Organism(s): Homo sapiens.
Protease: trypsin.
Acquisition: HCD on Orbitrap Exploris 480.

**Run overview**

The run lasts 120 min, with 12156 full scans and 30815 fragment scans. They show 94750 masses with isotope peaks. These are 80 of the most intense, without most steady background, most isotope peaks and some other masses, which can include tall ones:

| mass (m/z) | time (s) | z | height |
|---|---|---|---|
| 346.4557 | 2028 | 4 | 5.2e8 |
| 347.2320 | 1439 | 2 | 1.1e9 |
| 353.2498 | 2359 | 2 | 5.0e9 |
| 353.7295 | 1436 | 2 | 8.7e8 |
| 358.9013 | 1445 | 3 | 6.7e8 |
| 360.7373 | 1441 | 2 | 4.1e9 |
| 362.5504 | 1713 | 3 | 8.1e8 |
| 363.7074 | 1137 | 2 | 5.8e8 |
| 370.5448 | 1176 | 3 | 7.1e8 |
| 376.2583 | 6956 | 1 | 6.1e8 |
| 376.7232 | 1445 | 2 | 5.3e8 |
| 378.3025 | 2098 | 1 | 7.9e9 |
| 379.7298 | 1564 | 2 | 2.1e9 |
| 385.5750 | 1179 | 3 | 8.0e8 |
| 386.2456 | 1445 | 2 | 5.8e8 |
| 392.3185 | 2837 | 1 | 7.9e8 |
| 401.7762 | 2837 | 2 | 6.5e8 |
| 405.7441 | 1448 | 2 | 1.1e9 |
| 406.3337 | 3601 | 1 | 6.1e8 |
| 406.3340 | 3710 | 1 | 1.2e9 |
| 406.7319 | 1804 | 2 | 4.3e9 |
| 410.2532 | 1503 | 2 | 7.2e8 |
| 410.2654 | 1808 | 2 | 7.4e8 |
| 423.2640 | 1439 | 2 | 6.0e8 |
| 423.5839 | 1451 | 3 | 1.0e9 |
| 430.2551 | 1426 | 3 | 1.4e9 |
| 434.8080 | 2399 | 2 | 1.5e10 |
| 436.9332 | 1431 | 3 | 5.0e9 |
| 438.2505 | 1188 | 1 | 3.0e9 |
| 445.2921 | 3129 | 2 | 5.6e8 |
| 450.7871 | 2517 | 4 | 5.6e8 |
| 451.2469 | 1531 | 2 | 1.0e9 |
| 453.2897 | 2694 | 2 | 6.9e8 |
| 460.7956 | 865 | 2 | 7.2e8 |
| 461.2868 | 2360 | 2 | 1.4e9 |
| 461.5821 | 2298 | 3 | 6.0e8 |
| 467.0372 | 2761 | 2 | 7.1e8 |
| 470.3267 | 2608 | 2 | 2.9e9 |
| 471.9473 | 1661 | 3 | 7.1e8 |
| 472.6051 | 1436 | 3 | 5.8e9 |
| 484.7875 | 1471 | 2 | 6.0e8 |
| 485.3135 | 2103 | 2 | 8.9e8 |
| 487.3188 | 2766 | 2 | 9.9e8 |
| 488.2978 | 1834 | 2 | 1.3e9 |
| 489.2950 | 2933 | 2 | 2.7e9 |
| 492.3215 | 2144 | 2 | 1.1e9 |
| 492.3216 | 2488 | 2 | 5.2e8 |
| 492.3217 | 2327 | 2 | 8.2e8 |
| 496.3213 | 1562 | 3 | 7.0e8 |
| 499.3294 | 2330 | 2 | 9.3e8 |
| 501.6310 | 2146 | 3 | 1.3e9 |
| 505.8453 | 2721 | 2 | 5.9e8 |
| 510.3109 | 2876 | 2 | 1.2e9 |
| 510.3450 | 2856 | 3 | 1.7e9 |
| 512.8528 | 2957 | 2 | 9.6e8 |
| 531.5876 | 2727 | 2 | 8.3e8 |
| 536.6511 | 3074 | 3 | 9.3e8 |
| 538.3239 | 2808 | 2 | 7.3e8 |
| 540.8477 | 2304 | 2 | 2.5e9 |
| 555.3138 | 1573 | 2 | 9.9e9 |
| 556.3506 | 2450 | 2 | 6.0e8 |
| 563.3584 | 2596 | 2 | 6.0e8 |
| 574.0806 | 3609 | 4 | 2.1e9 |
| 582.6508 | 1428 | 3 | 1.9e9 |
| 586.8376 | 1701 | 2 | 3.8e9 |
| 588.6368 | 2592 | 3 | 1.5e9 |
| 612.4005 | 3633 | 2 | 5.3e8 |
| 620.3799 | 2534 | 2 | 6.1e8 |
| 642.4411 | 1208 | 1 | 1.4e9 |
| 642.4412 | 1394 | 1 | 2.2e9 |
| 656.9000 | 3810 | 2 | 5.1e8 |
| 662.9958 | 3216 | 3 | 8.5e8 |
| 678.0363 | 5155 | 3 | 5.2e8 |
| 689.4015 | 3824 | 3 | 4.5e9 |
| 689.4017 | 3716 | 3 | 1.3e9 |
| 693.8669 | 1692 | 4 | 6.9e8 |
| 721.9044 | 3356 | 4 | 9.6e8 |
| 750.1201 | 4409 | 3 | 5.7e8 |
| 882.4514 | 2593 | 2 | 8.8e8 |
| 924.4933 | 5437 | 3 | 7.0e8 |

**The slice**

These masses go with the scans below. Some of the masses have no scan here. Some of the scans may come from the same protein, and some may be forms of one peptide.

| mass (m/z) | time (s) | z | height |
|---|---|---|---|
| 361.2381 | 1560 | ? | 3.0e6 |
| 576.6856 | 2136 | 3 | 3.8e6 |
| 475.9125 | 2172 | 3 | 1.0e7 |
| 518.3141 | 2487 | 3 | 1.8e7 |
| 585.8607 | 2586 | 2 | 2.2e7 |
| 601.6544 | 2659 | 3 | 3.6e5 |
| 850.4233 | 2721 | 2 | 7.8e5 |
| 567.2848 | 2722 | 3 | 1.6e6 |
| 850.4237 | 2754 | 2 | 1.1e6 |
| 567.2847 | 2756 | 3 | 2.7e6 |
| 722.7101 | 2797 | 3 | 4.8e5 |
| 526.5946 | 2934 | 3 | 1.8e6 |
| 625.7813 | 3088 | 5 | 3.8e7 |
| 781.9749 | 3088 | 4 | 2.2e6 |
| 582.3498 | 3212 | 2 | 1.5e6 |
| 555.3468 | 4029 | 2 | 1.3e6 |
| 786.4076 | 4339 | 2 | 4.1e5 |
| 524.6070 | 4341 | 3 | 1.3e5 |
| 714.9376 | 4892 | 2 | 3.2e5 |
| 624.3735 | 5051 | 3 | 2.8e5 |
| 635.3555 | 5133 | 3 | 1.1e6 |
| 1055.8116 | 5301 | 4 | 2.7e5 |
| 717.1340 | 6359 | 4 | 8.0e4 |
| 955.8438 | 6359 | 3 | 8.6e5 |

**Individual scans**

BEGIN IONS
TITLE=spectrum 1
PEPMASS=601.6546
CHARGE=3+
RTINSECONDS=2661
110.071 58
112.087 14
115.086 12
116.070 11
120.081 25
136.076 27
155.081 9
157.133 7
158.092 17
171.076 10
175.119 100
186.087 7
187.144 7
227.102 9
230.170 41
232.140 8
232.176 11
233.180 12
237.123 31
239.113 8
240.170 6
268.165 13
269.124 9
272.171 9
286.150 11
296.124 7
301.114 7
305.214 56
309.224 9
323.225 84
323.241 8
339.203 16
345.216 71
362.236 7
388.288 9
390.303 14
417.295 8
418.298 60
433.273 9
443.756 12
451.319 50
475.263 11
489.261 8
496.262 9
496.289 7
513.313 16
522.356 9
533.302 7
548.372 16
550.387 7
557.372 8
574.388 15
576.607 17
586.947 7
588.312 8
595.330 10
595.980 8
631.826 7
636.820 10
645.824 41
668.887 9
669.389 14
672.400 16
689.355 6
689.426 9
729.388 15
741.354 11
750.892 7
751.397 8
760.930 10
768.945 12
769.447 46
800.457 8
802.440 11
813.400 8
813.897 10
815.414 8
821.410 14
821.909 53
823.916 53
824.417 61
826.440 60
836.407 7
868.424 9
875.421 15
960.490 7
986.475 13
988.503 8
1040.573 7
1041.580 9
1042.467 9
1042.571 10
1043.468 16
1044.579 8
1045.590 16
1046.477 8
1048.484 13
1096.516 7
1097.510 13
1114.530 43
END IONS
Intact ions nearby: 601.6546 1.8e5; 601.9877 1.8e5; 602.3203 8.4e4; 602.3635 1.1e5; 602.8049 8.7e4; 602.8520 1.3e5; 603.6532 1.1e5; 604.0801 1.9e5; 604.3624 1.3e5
Fragment ions: 175.12 is y1 | 513.31 is y4 | 729.39 is y6 | 826.44 is y7 | 986.48 is y8 | 1114.53 is y9 | 689.43 is b3 | 345.22 is b3^2 | 489.26 is b5^2 | 645.82 is b8^2 | 750.89 is b10^2 | 158.09 is y1-17 | 286.15 is y2-17 | 496.29 is y4-17 | 1096.52 is y9-18 | 1097.51 is y9-17 | 557.37 is b2-17 | 672.40 is b3-17 | 800.46 is b4-17 | 960.49 is b5-17 | 636.82 is b8-18^2 | 595.98 is parent-17^3 | 339.20 is internal PLQ | 112.09 is imm. R-17 | 305.21 is tag ion | 751.40 is b10^2+i
Sequence: (+304.21)-RLDQC(+57.02)PESPLQR [high]
From: Keratinocyte proline-rich protein (KPRP, Q5T749) (or a close relative), a common contaminant

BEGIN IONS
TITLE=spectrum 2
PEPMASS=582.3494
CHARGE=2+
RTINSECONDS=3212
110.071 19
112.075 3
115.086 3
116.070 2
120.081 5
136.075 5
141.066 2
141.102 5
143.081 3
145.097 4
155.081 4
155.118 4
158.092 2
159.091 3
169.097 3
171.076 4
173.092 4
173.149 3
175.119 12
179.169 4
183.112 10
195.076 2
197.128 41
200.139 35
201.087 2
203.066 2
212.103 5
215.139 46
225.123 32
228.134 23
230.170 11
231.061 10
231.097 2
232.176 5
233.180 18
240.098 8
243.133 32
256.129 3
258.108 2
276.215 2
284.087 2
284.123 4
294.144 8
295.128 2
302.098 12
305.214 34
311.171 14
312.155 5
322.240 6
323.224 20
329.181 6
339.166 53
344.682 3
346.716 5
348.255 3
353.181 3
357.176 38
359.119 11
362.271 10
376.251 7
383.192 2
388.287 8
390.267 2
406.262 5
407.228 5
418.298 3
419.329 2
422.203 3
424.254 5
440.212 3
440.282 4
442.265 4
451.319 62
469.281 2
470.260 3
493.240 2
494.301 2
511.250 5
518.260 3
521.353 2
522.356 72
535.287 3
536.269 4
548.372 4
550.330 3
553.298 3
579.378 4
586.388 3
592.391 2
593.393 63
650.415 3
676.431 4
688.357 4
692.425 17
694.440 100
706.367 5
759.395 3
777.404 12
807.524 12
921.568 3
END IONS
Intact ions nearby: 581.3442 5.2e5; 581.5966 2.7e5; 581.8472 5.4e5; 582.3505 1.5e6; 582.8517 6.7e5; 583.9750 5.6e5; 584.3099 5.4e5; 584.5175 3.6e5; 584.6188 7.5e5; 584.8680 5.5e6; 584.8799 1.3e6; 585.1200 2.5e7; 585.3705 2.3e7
Fragment ions: 451.32 is y1 | 522.36 is y2 | 593.39 is y3 | 694.44 is y4 | 807.52 is y5 | 921.57 is y6 | 243.13 is b2 | 357.18 is b3 | 470.26 is b4 | 676.43 is y4-18 | 225.12 is b2-18 | 339.17 is b3-18 | 553.30 is b5-18 | 215.14 is a2 | 329.18 is a3 | 442.27 is a4 | 115.09 is internal AA-28 | 143.08 is internal AA | 145.10 is internal TA-28 | 155.08 is internal TA-18 | 173.09 is internal TA | 200.14 is internal LN-28 | 228.13 is internal LN | 305.21 is tag ion
Sequence: ELNITAAK(+304.21) [high]
From: Small ribosomal subunit protein eS7 (RPS7, P62081)

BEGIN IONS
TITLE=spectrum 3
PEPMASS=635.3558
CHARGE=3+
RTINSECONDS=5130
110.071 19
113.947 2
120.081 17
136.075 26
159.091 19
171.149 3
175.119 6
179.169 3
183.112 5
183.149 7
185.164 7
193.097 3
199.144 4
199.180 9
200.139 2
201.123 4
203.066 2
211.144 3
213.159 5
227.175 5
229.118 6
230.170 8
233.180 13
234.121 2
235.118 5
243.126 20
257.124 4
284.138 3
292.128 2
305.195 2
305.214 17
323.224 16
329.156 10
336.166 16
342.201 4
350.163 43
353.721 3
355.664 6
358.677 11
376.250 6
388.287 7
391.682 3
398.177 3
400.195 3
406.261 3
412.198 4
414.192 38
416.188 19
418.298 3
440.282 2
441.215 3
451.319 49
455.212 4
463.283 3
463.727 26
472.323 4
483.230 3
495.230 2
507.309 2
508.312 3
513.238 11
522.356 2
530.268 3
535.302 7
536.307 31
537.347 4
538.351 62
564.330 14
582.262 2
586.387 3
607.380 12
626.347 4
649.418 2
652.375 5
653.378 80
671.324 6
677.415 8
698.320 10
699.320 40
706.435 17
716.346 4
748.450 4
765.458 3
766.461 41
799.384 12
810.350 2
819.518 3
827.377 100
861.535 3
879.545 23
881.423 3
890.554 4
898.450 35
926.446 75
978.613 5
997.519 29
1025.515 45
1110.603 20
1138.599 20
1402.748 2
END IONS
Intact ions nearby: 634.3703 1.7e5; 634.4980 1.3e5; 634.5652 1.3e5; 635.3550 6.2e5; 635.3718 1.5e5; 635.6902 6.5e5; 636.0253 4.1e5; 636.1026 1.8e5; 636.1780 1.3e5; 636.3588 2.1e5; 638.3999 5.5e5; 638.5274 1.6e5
Fragment ions: 451.32 is y1 | 538.35 is y2 | 653.38 is y3 | 766.46 is y4 | 879.55 is y5 | 978.61 is y6 | 329.16 is b3 | 416.19 is b4 | 513.24 is b5 | 257.12 is b5^2 | 699.32 is b6 | 350.16 is b6^2 | 827.38 is b7 | 414.19 is b7^2 | 926.45 is b8 | 463.73 is b8^2 | 1025.52 is b9 | 1138.60 is b10 | 626.35 is b11^2 | 748.45 is y4-18 | 861.54 is y5-18 | 398.18 is b4-18 | 495.23 is b5-18 | 810.35 is b7-17 | 455.21 is b8-17^2 | 671.32 is a6 | 799.38 is a7 | 898.45 is a8 | 997.52 is a9 | 1110.60 is a10 | 171.15 is internal VV-28 | 185.16 is internal VL-28 | 199.14 is internal VV | 199.18 is internal LL-28 | 201.12 is internal LD-28 | 203.07 is internal DS | 213.16 is internal VL | 227.18 is internal LL | 229.12 is internal LD | 284.14 is internal PW | 342.20 is internal LLD | 412.20 is internal PWQ | 159.09 is imm. W | 305.21 is tag ion
Sequence: RGDSPWQVVLLDSK(+304.21) [high]
From: Vitamin K-dependent protein C (PROC, P04070)

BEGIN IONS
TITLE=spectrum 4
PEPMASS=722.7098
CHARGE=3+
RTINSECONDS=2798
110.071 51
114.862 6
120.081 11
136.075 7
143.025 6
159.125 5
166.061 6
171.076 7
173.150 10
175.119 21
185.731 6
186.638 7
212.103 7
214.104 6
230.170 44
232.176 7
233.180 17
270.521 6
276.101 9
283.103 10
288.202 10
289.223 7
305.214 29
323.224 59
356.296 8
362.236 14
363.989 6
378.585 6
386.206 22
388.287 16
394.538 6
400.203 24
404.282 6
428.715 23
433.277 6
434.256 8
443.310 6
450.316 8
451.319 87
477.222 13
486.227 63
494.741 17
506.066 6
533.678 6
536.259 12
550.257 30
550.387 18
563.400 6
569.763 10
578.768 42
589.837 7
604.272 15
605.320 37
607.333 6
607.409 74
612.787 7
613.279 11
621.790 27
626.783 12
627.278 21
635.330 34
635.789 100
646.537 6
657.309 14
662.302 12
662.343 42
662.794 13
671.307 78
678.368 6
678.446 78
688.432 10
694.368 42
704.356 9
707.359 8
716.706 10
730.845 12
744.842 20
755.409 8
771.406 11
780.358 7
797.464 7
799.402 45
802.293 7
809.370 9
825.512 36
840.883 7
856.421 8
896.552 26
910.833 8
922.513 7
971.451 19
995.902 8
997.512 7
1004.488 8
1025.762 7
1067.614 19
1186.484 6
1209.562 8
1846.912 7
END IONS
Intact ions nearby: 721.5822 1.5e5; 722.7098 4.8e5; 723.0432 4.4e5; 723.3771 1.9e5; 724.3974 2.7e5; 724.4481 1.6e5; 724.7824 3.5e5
Fragment ions: 451.32 is y1 | 550.39 is y2 | 607.41 is y3 | 678.45 is y4 | 825.51 is y5 | 896.55 is y6 | 1067.61 is y8 | 362.24 is b1 | 605.32 is b3 | 662.34 is b4 | 799.40 is b5 | 400.20 is b5^2 | 856.42 is b6 | 428.72 is b6^2 | 971.45 is b7 | 486.23 is b7^2 | 550.26 is b8^2 | 578.77 is b9^2 | 635.79 is b10^2 | 671.31 is b11^2 | 744.84 is b12^2 | 780.36 is b13^2 | 477.22 is b7-18^2 | 569.76 is b9-18^2 | 626.78 is b10-18^2 | 627.28 is b10-17^2 | 662.30 is b11-18^2 | 662.79 is b11-17^2 | 771.41 is a5 | 716.71 is parent-18^3 | 110.07 is imm. H | 120.08 is imm. F | 305.21 is tag ion
Sequence: (+304.21)-GQDGHGDQGNAFAGVK(+304.21) [high]
From: Keratinocyte proline-rich protein (KPRP, Q5T749) (or a close relative), a common contaminant

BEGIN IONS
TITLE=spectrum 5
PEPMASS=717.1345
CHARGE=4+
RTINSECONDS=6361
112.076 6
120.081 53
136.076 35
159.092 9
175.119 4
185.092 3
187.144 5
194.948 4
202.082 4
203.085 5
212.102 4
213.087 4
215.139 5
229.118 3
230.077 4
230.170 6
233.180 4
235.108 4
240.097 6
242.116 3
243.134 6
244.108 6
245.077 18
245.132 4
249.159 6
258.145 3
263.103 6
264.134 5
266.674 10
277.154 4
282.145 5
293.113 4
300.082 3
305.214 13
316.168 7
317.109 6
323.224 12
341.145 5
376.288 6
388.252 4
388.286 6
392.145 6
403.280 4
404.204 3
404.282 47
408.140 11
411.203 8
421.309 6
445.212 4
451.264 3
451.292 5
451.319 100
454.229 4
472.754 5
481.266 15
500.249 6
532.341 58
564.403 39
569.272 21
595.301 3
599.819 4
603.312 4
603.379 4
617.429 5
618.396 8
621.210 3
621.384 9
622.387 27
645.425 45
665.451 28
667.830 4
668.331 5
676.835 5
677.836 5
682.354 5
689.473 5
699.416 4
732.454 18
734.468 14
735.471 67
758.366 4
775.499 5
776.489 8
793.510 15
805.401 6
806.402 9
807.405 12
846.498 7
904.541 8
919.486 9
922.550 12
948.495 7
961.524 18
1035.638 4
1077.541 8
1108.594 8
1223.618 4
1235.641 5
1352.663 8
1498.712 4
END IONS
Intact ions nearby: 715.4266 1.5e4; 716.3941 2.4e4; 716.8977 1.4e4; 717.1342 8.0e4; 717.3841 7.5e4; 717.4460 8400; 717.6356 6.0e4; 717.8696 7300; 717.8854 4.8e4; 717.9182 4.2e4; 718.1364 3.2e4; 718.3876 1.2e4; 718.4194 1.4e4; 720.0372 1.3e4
Fragment ions: 451.32 is y1 | 564.40 is y2 | 665.45 is y3 | 793.51 is y4 | 922.55 is y5 | 1035.64 is y6 | 404.28 is b1 | 532.34 is b2 | 645.43 is b3 | 732.45 is b4 | 846.50 is b5 | 961.52 is b6 | 1108.59 is b7 | 1223.62 is b8 | 1352.66 is b9 | 775.50 is y4-18 | 776.49 is y4-17 | 388.25 is y4-18^2 | 904.54 is y5-18 | 1498.71 is b10-17 | 376.29 is a1 | 617.43 is a3 | 187.14 is internal TI-28 | 202.08 is internal SN | 203.09 is internal MA | 215.14 is internal TI | 230.08 is internal ND | 235.11 is internal DF-28 | 243.13 is internal IE | 245.08 is internal DE | 245.13 is internal IM | 249.16 is internal YI-28 | 263.10 is internal DF | 277.15 is internal YI | 293.11 is internal EY | 316.17 is internal IMA | 317.11 is internal SND | 392.15 is internal FDE | 408.14 is internal DEY | 445.21 is internal MAIE | 120.08 is imm. F | 136.08 is imm. Y | 305.21 is tag ion
Sequence: (+304.21)-VQLSNDFDEYIMAIEQTIK(+304.21) [high]
From: Complement C3 (C3, P01024)

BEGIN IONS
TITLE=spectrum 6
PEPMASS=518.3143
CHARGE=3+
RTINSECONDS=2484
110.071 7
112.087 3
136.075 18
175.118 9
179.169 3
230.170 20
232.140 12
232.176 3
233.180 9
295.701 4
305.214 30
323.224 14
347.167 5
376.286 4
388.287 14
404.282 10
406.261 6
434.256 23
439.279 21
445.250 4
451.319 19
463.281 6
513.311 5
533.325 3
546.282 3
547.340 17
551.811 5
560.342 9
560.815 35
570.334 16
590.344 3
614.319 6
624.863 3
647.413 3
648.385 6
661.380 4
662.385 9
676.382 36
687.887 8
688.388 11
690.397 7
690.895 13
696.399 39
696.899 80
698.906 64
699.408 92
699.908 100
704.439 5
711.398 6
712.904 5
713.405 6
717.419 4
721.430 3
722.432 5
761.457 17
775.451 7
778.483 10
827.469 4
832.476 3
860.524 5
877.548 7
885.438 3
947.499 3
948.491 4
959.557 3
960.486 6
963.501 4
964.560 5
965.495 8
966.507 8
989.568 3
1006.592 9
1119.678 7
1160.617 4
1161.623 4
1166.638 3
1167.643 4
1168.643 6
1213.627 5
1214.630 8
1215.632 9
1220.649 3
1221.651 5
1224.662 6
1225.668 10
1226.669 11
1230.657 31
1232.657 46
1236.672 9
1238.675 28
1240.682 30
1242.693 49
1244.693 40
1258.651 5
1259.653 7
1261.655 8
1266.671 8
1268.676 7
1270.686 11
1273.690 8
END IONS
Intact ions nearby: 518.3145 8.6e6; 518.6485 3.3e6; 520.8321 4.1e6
Fragment ions: 451.32 is y1 | 778.48 is y5 | 877.55 is y6 | 439.28 is y6^2 | 1006.59 is y7 | 1119.68 is y8 | 560.34 is y8^2 | 434.26 is b1 | 547.34 is b2 | 676.38 is b3 | 775.45 is b4 | 832.48 is b5 | 551.81 is b8^2 | 295.70 is y2-17^2 | 647.41 is y3-17 | 704.44 is y4-17 | 761.46 is y5-17 | 860.52 is y6-17 | 989.57 is y7-17 | 406.26 is a1 | 648.39 is a3 | 112.09 is imm. R-17 | 305.21 is tag ion
Sequence: (+304.21)-EIEVGGGRK(+304.21) [high]
From: Small ribosomal subunit protein eS7 (RPS7, P62081)

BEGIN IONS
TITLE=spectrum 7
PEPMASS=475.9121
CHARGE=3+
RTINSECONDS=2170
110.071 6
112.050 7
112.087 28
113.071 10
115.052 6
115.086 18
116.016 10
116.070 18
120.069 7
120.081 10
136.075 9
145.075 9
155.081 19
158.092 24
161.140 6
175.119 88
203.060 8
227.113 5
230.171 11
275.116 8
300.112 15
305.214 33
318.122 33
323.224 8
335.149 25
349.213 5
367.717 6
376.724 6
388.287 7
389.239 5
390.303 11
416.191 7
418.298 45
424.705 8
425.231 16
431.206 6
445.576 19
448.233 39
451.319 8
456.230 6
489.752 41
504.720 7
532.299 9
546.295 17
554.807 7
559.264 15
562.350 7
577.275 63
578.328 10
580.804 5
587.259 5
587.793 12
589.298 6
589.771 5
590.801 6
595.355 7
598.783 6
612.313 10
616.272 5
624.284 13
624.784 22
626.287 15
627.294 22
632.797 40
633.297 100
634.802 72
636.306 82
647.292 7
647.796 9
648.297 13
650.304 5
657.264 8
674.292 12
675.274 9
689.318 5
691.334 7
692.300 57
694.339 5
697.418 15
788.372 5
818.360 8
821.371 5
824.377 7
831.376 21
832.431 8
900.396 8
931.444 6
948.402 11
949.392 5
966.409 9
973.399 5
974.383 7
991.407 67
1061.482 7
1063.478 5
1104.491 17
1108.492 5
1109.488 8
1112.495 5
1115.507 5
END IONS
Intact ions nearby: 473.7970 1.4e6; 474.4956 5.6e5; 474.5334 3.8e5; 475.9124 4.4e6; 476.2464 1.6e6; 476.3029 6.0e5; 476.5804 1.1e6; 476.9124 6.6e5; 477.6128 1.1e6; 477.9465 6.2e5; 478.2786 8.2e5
Fragment ions: 175.12 is y1 | 335.15 is y2 | 448.23 is y3 | 577.28 is y4 | 692.30 is y5 | 424.71 is y6^2 | 504.72 is y7^2 | 418.30 is b1 | 578.33 is b2 | 367.72 is b3^2 | 425.23 is b4^2 | 489.75 is b5^2 | 546.30 is b6^2 | 158.09 is y1-17 | 318.12 is y2-17 | 431.21 is y3-17 | 559.26 is y4-18 | 674.29 is y5-18 | 675.27 is y5-17 | 831.38 is y6-17 | 416.19 is y6-17^2 | 991.41 is y7-17 | 832.43 is b4-17 | 390.30 is a1 | 112.09 is imm. R-17 | 305.21 is tag ion
Sequence: (+304.21)-LC(+57.02)RDELC(+57.02)R [high]
From: Complement C3 (C3, P01024)

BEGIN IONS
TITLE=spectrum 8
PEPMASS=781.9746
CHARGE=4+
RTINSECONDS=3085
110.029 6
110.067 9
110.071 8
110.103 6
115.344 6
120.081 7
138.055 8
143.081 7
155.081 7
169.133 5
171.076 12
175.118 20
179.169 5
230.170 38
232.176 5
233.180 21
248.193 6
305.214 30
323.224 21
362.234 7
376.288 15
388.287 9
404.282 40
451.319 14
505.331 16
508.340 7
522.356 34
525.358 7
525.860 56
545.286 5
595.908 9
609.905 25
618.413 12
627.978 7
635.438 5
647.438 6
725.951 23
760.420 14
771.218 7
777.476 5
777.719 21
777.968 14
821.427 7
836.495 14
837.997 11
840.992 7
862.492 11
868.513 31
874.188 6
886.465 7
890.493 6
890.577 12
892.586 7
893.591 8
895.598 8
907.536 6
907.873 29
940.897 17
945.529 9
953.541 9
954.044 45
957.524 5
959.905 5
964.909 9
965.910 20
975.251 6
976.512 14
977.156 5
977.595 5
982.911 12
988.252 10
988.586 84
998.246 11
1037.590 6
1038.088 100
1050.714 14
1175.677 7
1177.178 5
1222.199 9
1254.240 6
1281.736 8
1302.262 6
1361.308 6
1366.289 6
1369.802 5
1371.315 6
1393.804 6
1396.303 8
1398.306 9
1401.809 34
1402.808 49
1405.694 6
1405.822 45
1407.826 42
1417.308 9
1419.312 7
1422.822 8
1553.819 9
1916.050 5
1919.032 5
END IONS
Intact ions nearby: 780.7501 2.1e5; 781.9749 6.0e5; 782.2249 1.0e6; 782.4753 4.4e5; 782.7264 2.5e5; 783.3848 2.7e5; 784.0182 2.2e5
Fragment ions: 451.32 is y1 | 522.36 is y2 | 862.49 is y5 | 725.95 is y7^2 | 840.99 is y9^2 | 954.04 is y11^2 | 1038.09 is y13^2 | 1254.24 is y14^2 | 836.50 is y14^3 | 874.19 is y15^3 | 1361.31 is y16^2 | 907.87 is y16^3 | 404.28 is b1 | 505.33 is b2 | 618.41 is b3 | 1050.71 is b4 | 525.86 is b4^2 | 609.91 is b6^2 | 838.00 is b10^2 | 1302.26 is b15^2 | 868.51 is b15^3 | 945.53 is y11-17^2 | 376.29 is a1 | 777.48 is parent-18^4 | 777.72 is parent-17^4 | 647.44 is internal TIK(+304.21) | 305.21 is tag ion | 777.97 is parent-17^4+i
Sequence: (+304.21)-VTIK(+304.21)PAPETEK(+304.21)RPQDAK(+304.21) [high]
From: Complement C3 (C3, P01024)

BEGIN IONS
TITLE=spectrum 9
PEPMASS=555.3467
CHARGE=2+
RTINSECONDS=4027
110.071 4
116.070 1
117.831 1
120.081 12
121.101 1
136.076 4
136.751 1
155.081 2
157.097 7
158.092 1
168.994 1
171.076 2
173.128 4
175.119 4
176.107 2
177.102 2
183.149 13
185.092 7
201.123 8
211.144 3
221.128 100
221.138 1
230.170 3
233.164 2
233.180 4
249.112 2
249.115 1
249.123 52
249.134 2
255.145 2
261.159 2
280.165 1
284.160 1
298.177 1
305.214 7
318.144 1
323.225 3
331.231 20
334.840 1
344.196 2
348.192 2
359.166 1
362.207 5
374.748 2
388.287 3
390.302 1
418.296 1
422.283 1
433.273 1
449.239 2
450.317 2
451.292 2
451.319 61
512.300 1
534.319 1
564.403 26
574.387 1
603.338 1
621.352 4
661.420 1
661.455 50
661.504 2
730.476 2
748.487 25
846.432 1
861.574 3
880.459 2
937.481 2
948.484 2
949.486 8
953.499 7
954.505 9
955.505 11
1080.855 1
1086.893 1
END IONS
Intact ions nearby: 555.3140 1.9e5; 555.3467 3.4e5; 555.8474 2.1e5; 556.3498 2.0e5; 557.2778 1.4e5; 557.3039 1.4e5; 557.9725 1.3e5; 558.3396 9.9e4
Fragment ions: 451.32 is y1 | 564.40 is y2 | 661.46 is y3 | 748.49 is y4 | 374.75 is y4^2 | 861.57 is y5 | 249.12 is b2 | 362.21 is b3 | 449.24 is b4 | 730.48 is y4-18 | 422.28 is y5-18^2 | 344.20 is b3-18 | 221.13 is a2 | 157.10 is internal SP-28 | 173.13 is internal IS-28 | 183.15 is internal PI-28 | 185.09 is internal SP | 201.12 is internal IS | 211.14 is internal PI | 233.16 is internal FI-28 | 261.16 is internal FI | 280.17 is internal ISP-18 | 298.18 is internal ISP | 348.19 is internal FIS | 120.08 is imm. F | 305.21 is tag ion
Sequence: TFISPIK(+304.21) [fairly high]
From: Complement C3 (C3, P01024)

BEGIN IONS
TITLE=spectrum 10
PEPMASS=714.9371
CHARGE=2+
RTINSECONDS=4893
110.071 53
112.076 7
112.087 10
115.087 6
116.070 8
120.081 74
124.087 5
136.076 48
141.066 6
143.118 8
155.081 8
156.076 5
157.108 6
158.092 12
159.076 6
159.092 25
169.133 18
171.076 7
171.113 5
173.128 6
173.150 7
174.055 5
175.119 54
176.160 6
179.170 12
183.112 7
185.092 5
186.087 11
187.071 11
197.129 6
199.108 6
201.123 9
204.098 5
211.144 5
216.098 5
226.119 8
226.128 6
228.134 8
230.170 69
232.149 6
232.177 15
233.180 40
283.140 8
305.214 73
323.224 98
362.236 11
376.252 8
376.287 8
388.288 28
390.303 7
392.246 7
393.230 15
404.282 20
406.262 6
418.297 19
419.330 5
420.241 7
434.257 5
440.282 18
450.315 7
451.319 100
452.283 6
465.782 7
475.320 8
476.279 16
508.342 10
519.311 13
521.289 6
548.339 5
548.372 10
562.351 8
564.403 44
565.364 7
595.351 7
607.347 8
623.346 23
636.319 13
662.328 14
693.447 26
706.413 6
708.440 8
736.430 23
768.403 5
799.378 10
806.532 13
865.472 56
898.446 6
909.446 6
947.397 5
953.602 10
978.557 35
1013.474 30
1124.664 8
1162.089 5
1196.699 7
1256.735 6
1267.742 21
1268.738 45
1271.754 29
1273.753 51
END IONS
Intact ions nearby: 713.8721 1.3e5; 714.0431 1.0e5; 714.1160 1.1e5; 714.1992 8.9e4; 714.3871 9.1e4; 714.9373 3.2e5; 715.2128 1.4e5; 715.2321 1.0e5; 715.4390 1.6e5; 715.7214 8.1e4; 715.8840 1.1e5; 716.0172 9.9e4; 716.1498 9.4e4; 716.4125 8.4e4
Fragment ions: 451.32 is y1 | 564.40 is y2 | 693.45 is y3 | 806.53 is y4 | 953.60 is y5 | 362.24 is b1 | 476.28 is b2 | 623.35 is b3 | 736.43 is b4 | 865.47 is b5 | 978.56 is b6 | 595.35 is a3 | 708.44 is a4 | 120.08 is imm. F | 305.21 is tag ion
Sequence: (+304.21)-GNFLEIK(+304.21) [high]
From: Chromodomain-helicase-DNA-binding protein 4 (CHD4, Q14839)

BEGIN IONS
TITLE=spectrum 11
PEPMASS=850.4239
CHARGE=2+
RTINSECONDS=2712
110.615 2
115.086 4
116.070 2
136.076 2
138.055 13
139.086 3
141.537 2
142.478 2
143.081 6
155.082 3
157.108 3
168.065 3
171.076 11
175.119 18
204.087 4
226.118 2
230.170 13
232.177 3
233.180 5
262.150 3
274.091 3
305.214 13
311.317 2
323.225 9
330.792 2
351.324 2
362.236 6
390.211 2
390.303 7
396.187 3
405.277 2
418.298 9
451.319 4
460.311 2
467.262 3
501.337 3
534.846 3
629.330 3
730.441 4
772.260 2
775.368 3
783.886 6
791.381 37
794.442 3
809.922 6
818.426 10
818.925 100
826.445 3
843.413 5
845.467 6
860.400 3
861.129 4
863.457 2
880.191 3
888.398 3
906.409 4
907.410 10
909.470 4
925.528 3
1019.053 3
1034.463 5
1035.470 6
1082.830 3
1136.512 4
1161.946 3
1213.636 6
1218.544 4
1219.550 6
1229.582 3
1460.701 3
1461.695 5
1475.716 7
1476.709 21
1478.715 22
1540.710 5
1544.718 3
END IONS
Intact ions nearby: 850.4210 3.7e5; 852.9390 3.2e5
Fragment ions: 175.12 is y1 | 262.15 is y2 | 390.21 is y3 | 791.38 is y6 | 396.19 is y6^2 | 906.41 is y7 | 1034.46 is y8 | 418.30 is b1 | 794.44 is b4 | 909.47 is b5 | 157.11 is y1-18 | 888.40 is y7-18 | 1218.54 is y10-64 | 501.34 is b2-64 | 730.44 is b4-64 | 845.47 is b5-64 | 390.30 is a1 | 818.43 is parent-64^2 | 305.21 is tag ion | 1035.47 is y8+i
Sequence: (+304.21)-LM(+15.99)TQDC(+57.02)LQQSR [high]
From: Coagulation factor VII (F7, P08709)

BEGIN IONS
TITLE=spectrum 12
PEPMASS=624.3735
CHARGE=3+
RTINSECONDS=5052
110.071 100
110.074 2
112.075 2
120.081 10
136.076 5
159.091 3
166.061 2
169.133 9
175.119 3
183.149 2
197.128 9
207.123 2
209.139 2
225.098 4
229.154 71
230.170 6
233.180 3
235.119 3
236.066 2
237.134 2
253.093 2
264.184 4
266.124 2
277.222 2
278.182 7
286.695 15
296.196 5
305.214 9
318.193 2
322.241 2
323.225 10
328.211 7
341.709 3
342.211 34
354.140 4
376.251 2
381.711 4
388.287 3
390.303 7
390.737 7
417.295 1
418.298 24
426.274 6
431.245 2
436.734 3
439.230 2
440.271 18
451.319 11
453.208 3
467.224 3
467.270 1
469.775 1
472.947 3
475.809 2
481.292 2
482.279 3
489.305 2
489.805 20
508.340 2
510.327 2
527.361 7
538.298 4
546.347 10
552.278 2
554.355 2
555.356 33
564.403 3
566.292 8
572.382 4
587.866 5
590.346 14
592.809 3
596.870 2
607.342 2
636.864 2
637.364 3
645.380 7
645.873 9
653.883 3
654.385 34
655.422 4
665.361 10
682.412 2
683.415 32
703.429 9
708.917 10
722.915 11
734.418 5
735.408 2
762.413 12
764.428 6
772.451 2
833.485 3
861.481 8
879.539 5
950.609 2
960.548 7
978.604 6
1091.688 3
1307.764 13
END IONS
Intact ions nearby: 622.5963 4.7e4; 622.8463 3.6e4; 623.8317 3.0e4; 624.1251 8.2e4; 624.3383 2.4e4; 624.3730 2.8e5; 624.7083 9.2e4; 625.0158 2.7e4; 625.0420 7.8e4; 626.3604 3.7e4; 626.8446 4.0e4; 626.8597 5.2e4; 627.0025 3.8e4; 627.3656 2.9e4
Fragment ions: 229.15 is y2 | 418.30 is b1 | 555.36 is b2 | 278.18 is b2^2 | 683.42 is b3 | 342.21 is b3^2 | 390.74 is b4^2 | 879.54 is b5 | 440.27 is b5^2 | 978.60 is b6 | 489.81 is b6^2 | 1091.69 is b7 | 546.35 is b7^2 | 596.87 is b8^2 | 1307.76 is b9 | 654.39 is b9^2 | 722.92 is b10^2 | 772.45 is b11^2 | 762.41 is y7-18 | 381.71 is y7-18^2 | 481.29 is b6-17^2 | 587.87 is b8-18^2 | 645.38 is b9-18^2 | 645.87 is b9-17^2 | 390.30 is a1 | 527.36 is a2 | 655.42 is a3 | 950.61 is a6 | 169.13 is internal PV-28 | 197.13 is internal PV | 209.14 is internal HV-28 | 225.10 is internal DH-28 | 237.13 is internal HV | 253.09 is internal DH | 266.12 is internal HQ | 296.20 is internal PVV | 354.14 is internal TDH | 453.21 is internal TDHV | 467.22 is internal LTDH | 510.33 is internal PVVLT | 110.07 is imm. H | 305.21 is tag ion
Sequence: (+304.21)-LHQPVVLTDHVVPL [high]
From: Coagulation factor VII (F7, P08709)

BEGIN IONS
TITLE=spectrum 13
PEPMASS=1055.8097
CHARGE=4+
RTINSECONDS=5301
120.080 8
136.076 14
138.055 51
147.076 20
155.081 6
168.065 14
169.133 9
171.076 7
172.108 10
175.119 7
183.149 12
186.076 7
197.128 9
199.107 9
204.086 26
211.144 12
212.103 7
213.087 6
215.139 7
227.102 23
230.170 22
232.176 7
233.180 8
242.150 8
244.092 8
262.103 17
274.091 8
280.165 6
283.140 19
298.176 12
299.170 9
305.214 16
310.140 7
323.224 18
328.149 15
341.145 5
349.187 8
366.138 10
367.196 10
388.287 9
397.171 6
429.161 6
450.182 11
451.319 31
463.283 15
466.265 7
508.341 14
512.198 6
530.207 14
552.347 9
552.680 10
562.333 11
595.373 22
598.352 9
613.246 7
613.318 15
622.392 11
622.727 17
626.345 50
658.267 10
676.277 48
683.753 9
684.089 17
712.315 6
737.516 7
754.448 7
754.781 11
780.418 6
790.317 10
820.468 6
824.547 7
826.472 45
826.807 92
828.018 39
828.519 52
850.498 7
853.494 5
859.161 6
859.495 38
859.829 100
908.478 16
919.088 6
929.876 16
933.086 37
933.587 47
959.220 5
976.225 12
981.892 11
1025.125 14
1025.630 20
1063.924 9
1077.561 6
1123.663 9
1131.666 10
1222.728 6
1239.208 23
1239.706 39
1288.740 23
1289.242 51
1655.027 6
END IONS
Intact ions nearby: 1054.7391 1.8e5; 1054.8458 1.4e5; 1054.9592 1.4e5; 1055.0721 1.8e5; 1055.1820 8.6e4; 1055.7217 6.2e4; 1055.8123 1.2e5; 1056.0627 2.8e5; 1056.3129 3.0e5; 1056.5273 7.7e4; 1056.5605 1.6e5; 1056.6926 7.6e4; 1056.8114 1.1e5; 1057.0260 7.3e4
Fragment ions: 147.08 is y1 | 262.10 is y2 | 450.18 is y4 | 676.28 is y6 | 790.32 is y7 | 737.52 is b1 | 824.55 is b2 | 1123.66 is b5 | 562.33 is b5^2 | 1222.73 is b6 | 1655.03 is b7 | 828.02 is b7^2 | 552.35 is b7^3 | 933.09 is b9^2 | 622.39 is b9^3 | 1025.13 is b11^2 | 683.75 is b11^3 | 754.45 is b13^3 | 1239.21 is b15^2 | 826.47 is b15^3 | 1288.74 is b16^2 | 859.50 is b16^3 | 244.09 is y2-18 | 658.27 is y6-18 | 280.17 is internal LPS-18 | 298.18 is internal LPS | 310.14 is internal PET-18 | 328.15 is internal PET | 341.15 is internal ENP | 397.17 is internal PSPD | 429.16 is internal PDTD | 530.21 is internal PETSD | 613.25 is internal PSPDTD | 613.32 is internal PLSSVE | 305.21 is tag ion | 552.68 is b7^3+i | 622.73 is b9^3+i | 684.09 is b11^3+i | 754.78 is b13^3+i | 826.81 is b15^3+i | 828.52 is b7^2+i | 859.83 is b16^3+i | 933.59 is b9^2+i | 1025.63 is b11^2+i | 1239.71 is b15^2+i | 1289.24 is b16^2+i
Sequence: (+304.21)-K(+304.21)SPSDVK(+304.21)PLPSPDTDVPLSSVEIENPETSDQ [high]
From: Glycophorin-A (GYPA, P02724)

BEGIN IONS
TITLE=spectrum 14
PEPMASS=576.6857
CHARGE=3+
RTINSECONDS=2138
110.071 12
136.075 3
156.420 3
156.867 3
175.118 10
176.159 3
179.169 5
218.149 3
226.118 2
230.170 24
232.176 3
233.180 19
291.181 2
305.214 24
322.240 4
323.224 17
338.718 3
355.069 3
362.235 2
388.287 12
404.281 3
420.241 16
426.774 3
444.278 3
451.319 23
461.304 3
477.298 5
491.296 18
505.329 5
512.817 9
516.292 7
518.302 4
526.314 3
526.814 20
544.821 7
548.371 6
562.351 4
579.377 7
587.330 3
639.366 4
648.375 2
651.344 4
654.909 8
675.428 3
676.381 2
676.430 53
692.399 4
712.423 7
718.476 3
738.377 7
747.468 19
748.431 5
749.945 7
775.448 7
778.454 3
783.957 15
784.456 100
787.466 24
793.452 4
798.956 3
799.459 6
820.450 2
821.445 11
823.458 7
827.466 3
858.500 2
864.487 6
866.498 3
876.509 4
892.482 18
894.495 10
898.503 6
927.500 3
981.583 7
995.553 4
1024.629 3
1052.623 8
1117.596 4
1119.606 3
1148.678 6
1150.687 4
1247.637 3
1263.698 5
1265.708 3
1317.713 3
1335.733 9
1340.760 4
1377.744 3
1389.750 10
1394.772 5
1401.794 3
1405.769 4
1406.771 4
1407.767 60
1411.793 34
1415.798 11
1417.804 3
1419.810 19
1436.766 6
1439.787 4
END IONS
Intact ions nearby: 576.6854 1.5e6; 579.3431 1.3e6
Fragment ions: 451.32 is y1 | 579.38 is y2 | 676.43 is y3 | 338.72 is y3^2 | 747.47 is y4 | 876.51 is y5 | 654.91 is y6^2 | 420.24 is b1 | 426.77 is b2^2 | 981.58 is b3 | 491.30 is b3^2 | 1052.62 is b4 | 526.81 is b4^2 | 639.37 is b6^2 | 562.35 is y2-17 | 858.50 is y5-18 | 518.30 is b4-17^2 | 1024.63 is a4 | 305.21 is tag ion
Sequence: (+304.21)-DK(+304.21)EAPQK(+304.21) [high]
From: Vitamin K-dependent protein C (PROC, P04070)

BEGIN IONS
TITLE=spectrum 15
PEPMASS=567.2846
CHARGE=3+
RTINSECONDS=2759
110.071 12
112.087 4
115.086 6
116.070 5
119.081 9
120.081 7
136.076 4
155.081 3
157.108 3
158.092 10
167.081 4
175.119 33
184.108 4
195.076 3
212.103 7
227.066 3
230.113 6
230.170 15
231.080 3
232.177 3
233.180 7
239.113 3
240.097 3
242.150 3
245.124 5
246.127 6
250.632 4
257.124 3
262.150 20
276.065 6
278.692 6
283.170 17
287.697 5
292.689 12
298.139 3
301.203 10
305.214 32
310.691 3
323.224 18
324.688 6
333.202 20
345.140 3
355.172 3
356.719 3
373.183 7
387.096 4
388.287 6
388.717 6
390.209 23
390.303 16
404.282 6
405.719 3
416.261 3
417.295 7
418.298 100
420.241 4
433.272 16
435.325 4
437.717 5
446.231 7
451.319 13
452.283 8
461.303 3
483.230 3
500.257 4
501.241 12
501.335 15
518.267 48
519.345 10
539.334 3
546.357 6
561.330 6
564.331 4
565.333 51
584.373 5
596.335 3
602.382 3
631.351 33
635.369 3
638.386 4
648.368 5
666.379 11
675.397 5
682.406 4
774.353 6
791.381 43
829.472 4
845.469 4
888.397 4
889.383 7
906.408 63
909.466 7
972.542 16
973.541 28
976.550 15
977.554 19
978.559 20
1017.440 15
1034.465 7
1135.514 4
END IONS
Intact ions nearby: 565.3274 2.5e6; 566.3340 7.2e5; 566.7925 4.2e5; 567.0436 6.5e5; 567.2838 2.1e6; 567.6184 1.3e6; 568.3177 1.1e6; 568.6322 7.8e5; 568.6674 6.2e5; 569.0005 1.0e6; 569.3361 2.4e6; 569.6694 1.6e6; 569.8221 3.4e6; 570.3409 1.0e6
The same neutral mass as scan 11, at another charge. The peaks in common include that scan's b1, b5, y1, y2, y3, y6, y7 and y8.
Fragment ions: 175.12 is y1 | 262.15 is y2 | 390.21 is y3 | 518.27 is y4 | 631.35 is y5 | 791.38 is y6 | 906.41 is y7 | 1034.47 is y8 | 1135.51 is y9 | 418.30 is b1 | 565.33 is b2 | 666.38 is b3 | 909.47 is b5 | 157.11 is y1-18 | 158.09 is y1-17 | 245.12 is y2-17 | 373.18 is y3-17 | 500.26 is y4-18 | 501.24 is y4-17 | 250.63 is y4-18^2 | 774.35 is y6-17 | 888.40 is y7-18 | 889.38 is y7-17 | 1017.44 is y8-17 | 501.34 is b2-64 | 602.38 is b3-64 | 648.37 is b3-18 | 845.47 is b5-64 | 390.30 is a1 | 638.39 is a3 | 212.10 is internal TQ-18 | 230.11 is internal TQ | 242.15 is internal LQ | 257.12 is internal QQ | 276.07 is internal DC(+57.02) | 345.14 is internal TQD | 112.09 is imm. R-17 | 305.21 is tag ion
Sequence: (+304.21)-LM(+15.99)TQDC(+57.02)LQQSR [high]
From: Coagulation factor VII (F7, P08709)

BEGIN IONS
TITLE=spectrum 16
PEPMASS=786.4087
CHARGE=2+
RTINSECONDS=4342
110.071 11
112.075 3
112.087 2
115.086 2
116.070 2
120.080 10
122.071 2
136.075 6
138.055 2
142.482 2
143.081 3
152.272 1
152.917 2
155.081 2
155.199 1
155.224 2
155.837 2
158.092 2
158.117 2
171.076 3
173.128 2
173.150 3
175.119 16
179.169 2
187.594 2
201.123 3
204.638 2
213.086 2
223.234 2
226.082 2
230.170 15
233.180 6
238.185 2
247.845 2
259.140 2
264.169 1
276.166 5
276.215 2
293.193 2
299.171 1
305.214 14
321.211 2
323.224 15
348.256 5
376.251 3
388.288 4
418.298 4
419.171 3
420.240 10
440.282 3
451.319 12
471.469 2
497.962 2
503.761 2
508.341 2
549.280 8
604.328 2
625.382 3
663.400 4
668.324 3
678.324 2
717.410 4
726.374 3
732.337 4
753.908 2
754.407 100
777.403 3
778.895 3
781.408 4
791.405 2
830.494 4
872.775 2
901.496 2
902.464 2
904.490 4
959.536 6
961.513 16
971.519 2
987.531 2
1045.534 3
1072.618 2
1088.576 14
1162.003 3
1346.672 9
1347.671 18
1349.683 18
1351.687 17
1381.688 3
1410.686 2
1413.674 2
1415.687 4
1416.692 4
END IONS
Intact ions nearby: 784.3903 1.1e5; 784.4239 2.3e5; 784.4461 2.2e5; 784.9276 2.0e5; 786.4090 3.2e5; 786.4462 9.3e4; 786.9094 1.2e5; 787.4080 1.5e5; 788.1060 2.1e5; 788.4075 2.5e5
Fragment ions: 175.12 is y1 | 276.17 is y2 | 549.28 is y4 | 678.32 is y5 | 791.41 is y6 | 904.49 is y7 | 420.24 is b1 | 668.32 is b3 | 781.41 is b4 | 158.09 is y1-17 | 259.14 is y2-17 | 419.17 is y3-17 | 987.53 is y8-64 | 1088.58 is y9-64 | 604.33 is b3-64 | 717.41 is b4-64 | 830.49 is b5-64 | 959.54 is b6-64 | 1072.62 is b7-64 | 754.41 is parent-64^2 | 777.40 is parent-18^2 | 112.09 is imm. R-17 | 305.21 is tag ion
Sequence: (+304.21)-N(+0.98)TM(+15.99)ILEIC(+57.02)TR [fairly high]
From: Complement C3 (C3, P01024)

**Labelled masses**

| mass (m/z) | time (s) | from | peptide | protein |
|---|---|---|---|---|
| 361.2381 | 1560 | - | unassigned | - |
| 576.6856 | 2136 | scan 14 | (+304.21)-DK(+304.21)EAPQK(+304.21) | PROC |
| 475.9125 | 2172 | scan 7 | (+304.21)-LC(+57.02)RDELC(+57.02)R | C3 |
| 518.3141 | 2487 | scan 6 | (+304.21)-EIEVGGGRK(+304.21) | RPS7 |
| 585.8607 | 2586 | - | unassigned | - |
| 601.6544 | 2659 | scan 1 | (+304.21)-RLDQC(+57.02)PESPLQR | KPRP (or a close relative), a contaminant |
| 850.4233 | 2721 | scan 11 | (+304.21)-LM(+15.99)TQDC(+57.02)LQQSR | F7 |
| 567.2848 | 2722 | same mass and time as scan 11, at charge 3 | (+304.21)-LM(+15.99)TQDC(+57.02)LQQSR | F7 |
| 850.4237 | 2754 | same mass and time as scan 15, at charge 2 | (+304.21)-LM(+15.99)TQDC(+57.02)LQQSR | F7 |
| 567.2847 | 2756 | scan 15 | (+304.21)-LM(+15.99)TQDC(+57.02)LQQSR | F7 |
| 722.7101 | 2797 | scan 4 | (+304.21)-GQDGHGDQGNAFAGVK(+304.21) | KPRP (or a close relative), a contaminant |
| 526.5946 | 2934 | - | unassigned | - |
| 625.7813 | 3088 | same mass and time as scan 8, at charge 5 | (+304.21)-VTIK(+304.21)PAPETEK(+304.21)RPQDAK(+304.21) | C3 |
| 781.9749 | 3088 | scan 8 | (+304.21)-VTIK(+304.21)PAPETEK(+304.21)RPQDAK(+304.21) | C3 |
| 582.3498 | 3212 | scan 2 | ELNITAAK(+304.21) | RPS7 |
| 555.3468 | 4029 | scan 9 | TFISPIK(+304.21) | C3 |
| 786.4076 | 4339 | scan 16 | (+304.21)-N(+0.98)TM(+15.99)ILEIC(+57.02)TR | C3 |
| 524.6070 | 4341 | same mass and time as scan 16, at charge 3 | (+304.21)-N(+0.98)TM(+15.99)ILEIC(+57.02)TR | C3 |
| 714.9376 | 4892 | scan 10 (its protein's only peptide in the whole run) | (+304.21)-GNFLEIK(+304.21) | CHD4 (rests on one peptide) |
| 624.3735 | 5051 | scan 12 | (+304.21)-LHQPVVLTDHVVPL | F7 |
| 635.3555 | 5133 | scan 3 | RGDSPWQVVLLDSK(+304.21) | PROC |
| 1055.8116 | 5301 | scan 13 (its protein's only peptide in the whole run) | (+304.21)-K(+304.21)SPSDVK(+304.21)PLPSPDTDVPLSSVEIENPETSDQ | GYPA (rests on one peptide) |
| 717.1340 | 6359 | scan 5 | (+304.21)-VQLSNDFDEYIMAIEQTIK(+304.21) | C3 |
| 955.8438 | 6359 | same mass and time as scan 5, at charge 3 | (+304.21)-VQLSNDFDEYIMAIEQTIK(+304.21) | C3 |

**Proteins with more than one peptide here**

- Scans 1 and 4: 2 peptides of Keratinocyte proline-rich protein (KPRP, Q5T749), a common contaminant. These scans cover residues 387-398 and 556-571 of its 579 residues.
- Scans 2 and 6: 2 peptides of Small ribosomal subunit protein eS7 (RPS7, P62081). These scans cover residues 42-58 of its 194 residues.
- Scans 3 and 14: 2 peptides of Vitamin K-dependent protein C (PROC, P04070). These scans cover residues 220-233 and 451-457 of its 461 residues.
- Scans 5, 7, 8, 9 and 16: 5 peptides of Complement C3 (C3, P01024). These scans cover residues 1365-1391, 1505-1512, 1552-1570 and 1583-1589 of its 1663 residues.
- Scans 11, 12 and 15: 2 peptides of Coagulation factor VII (F7, P08709). These scans cover residues 308-321 and 365-375 of its 466 residues.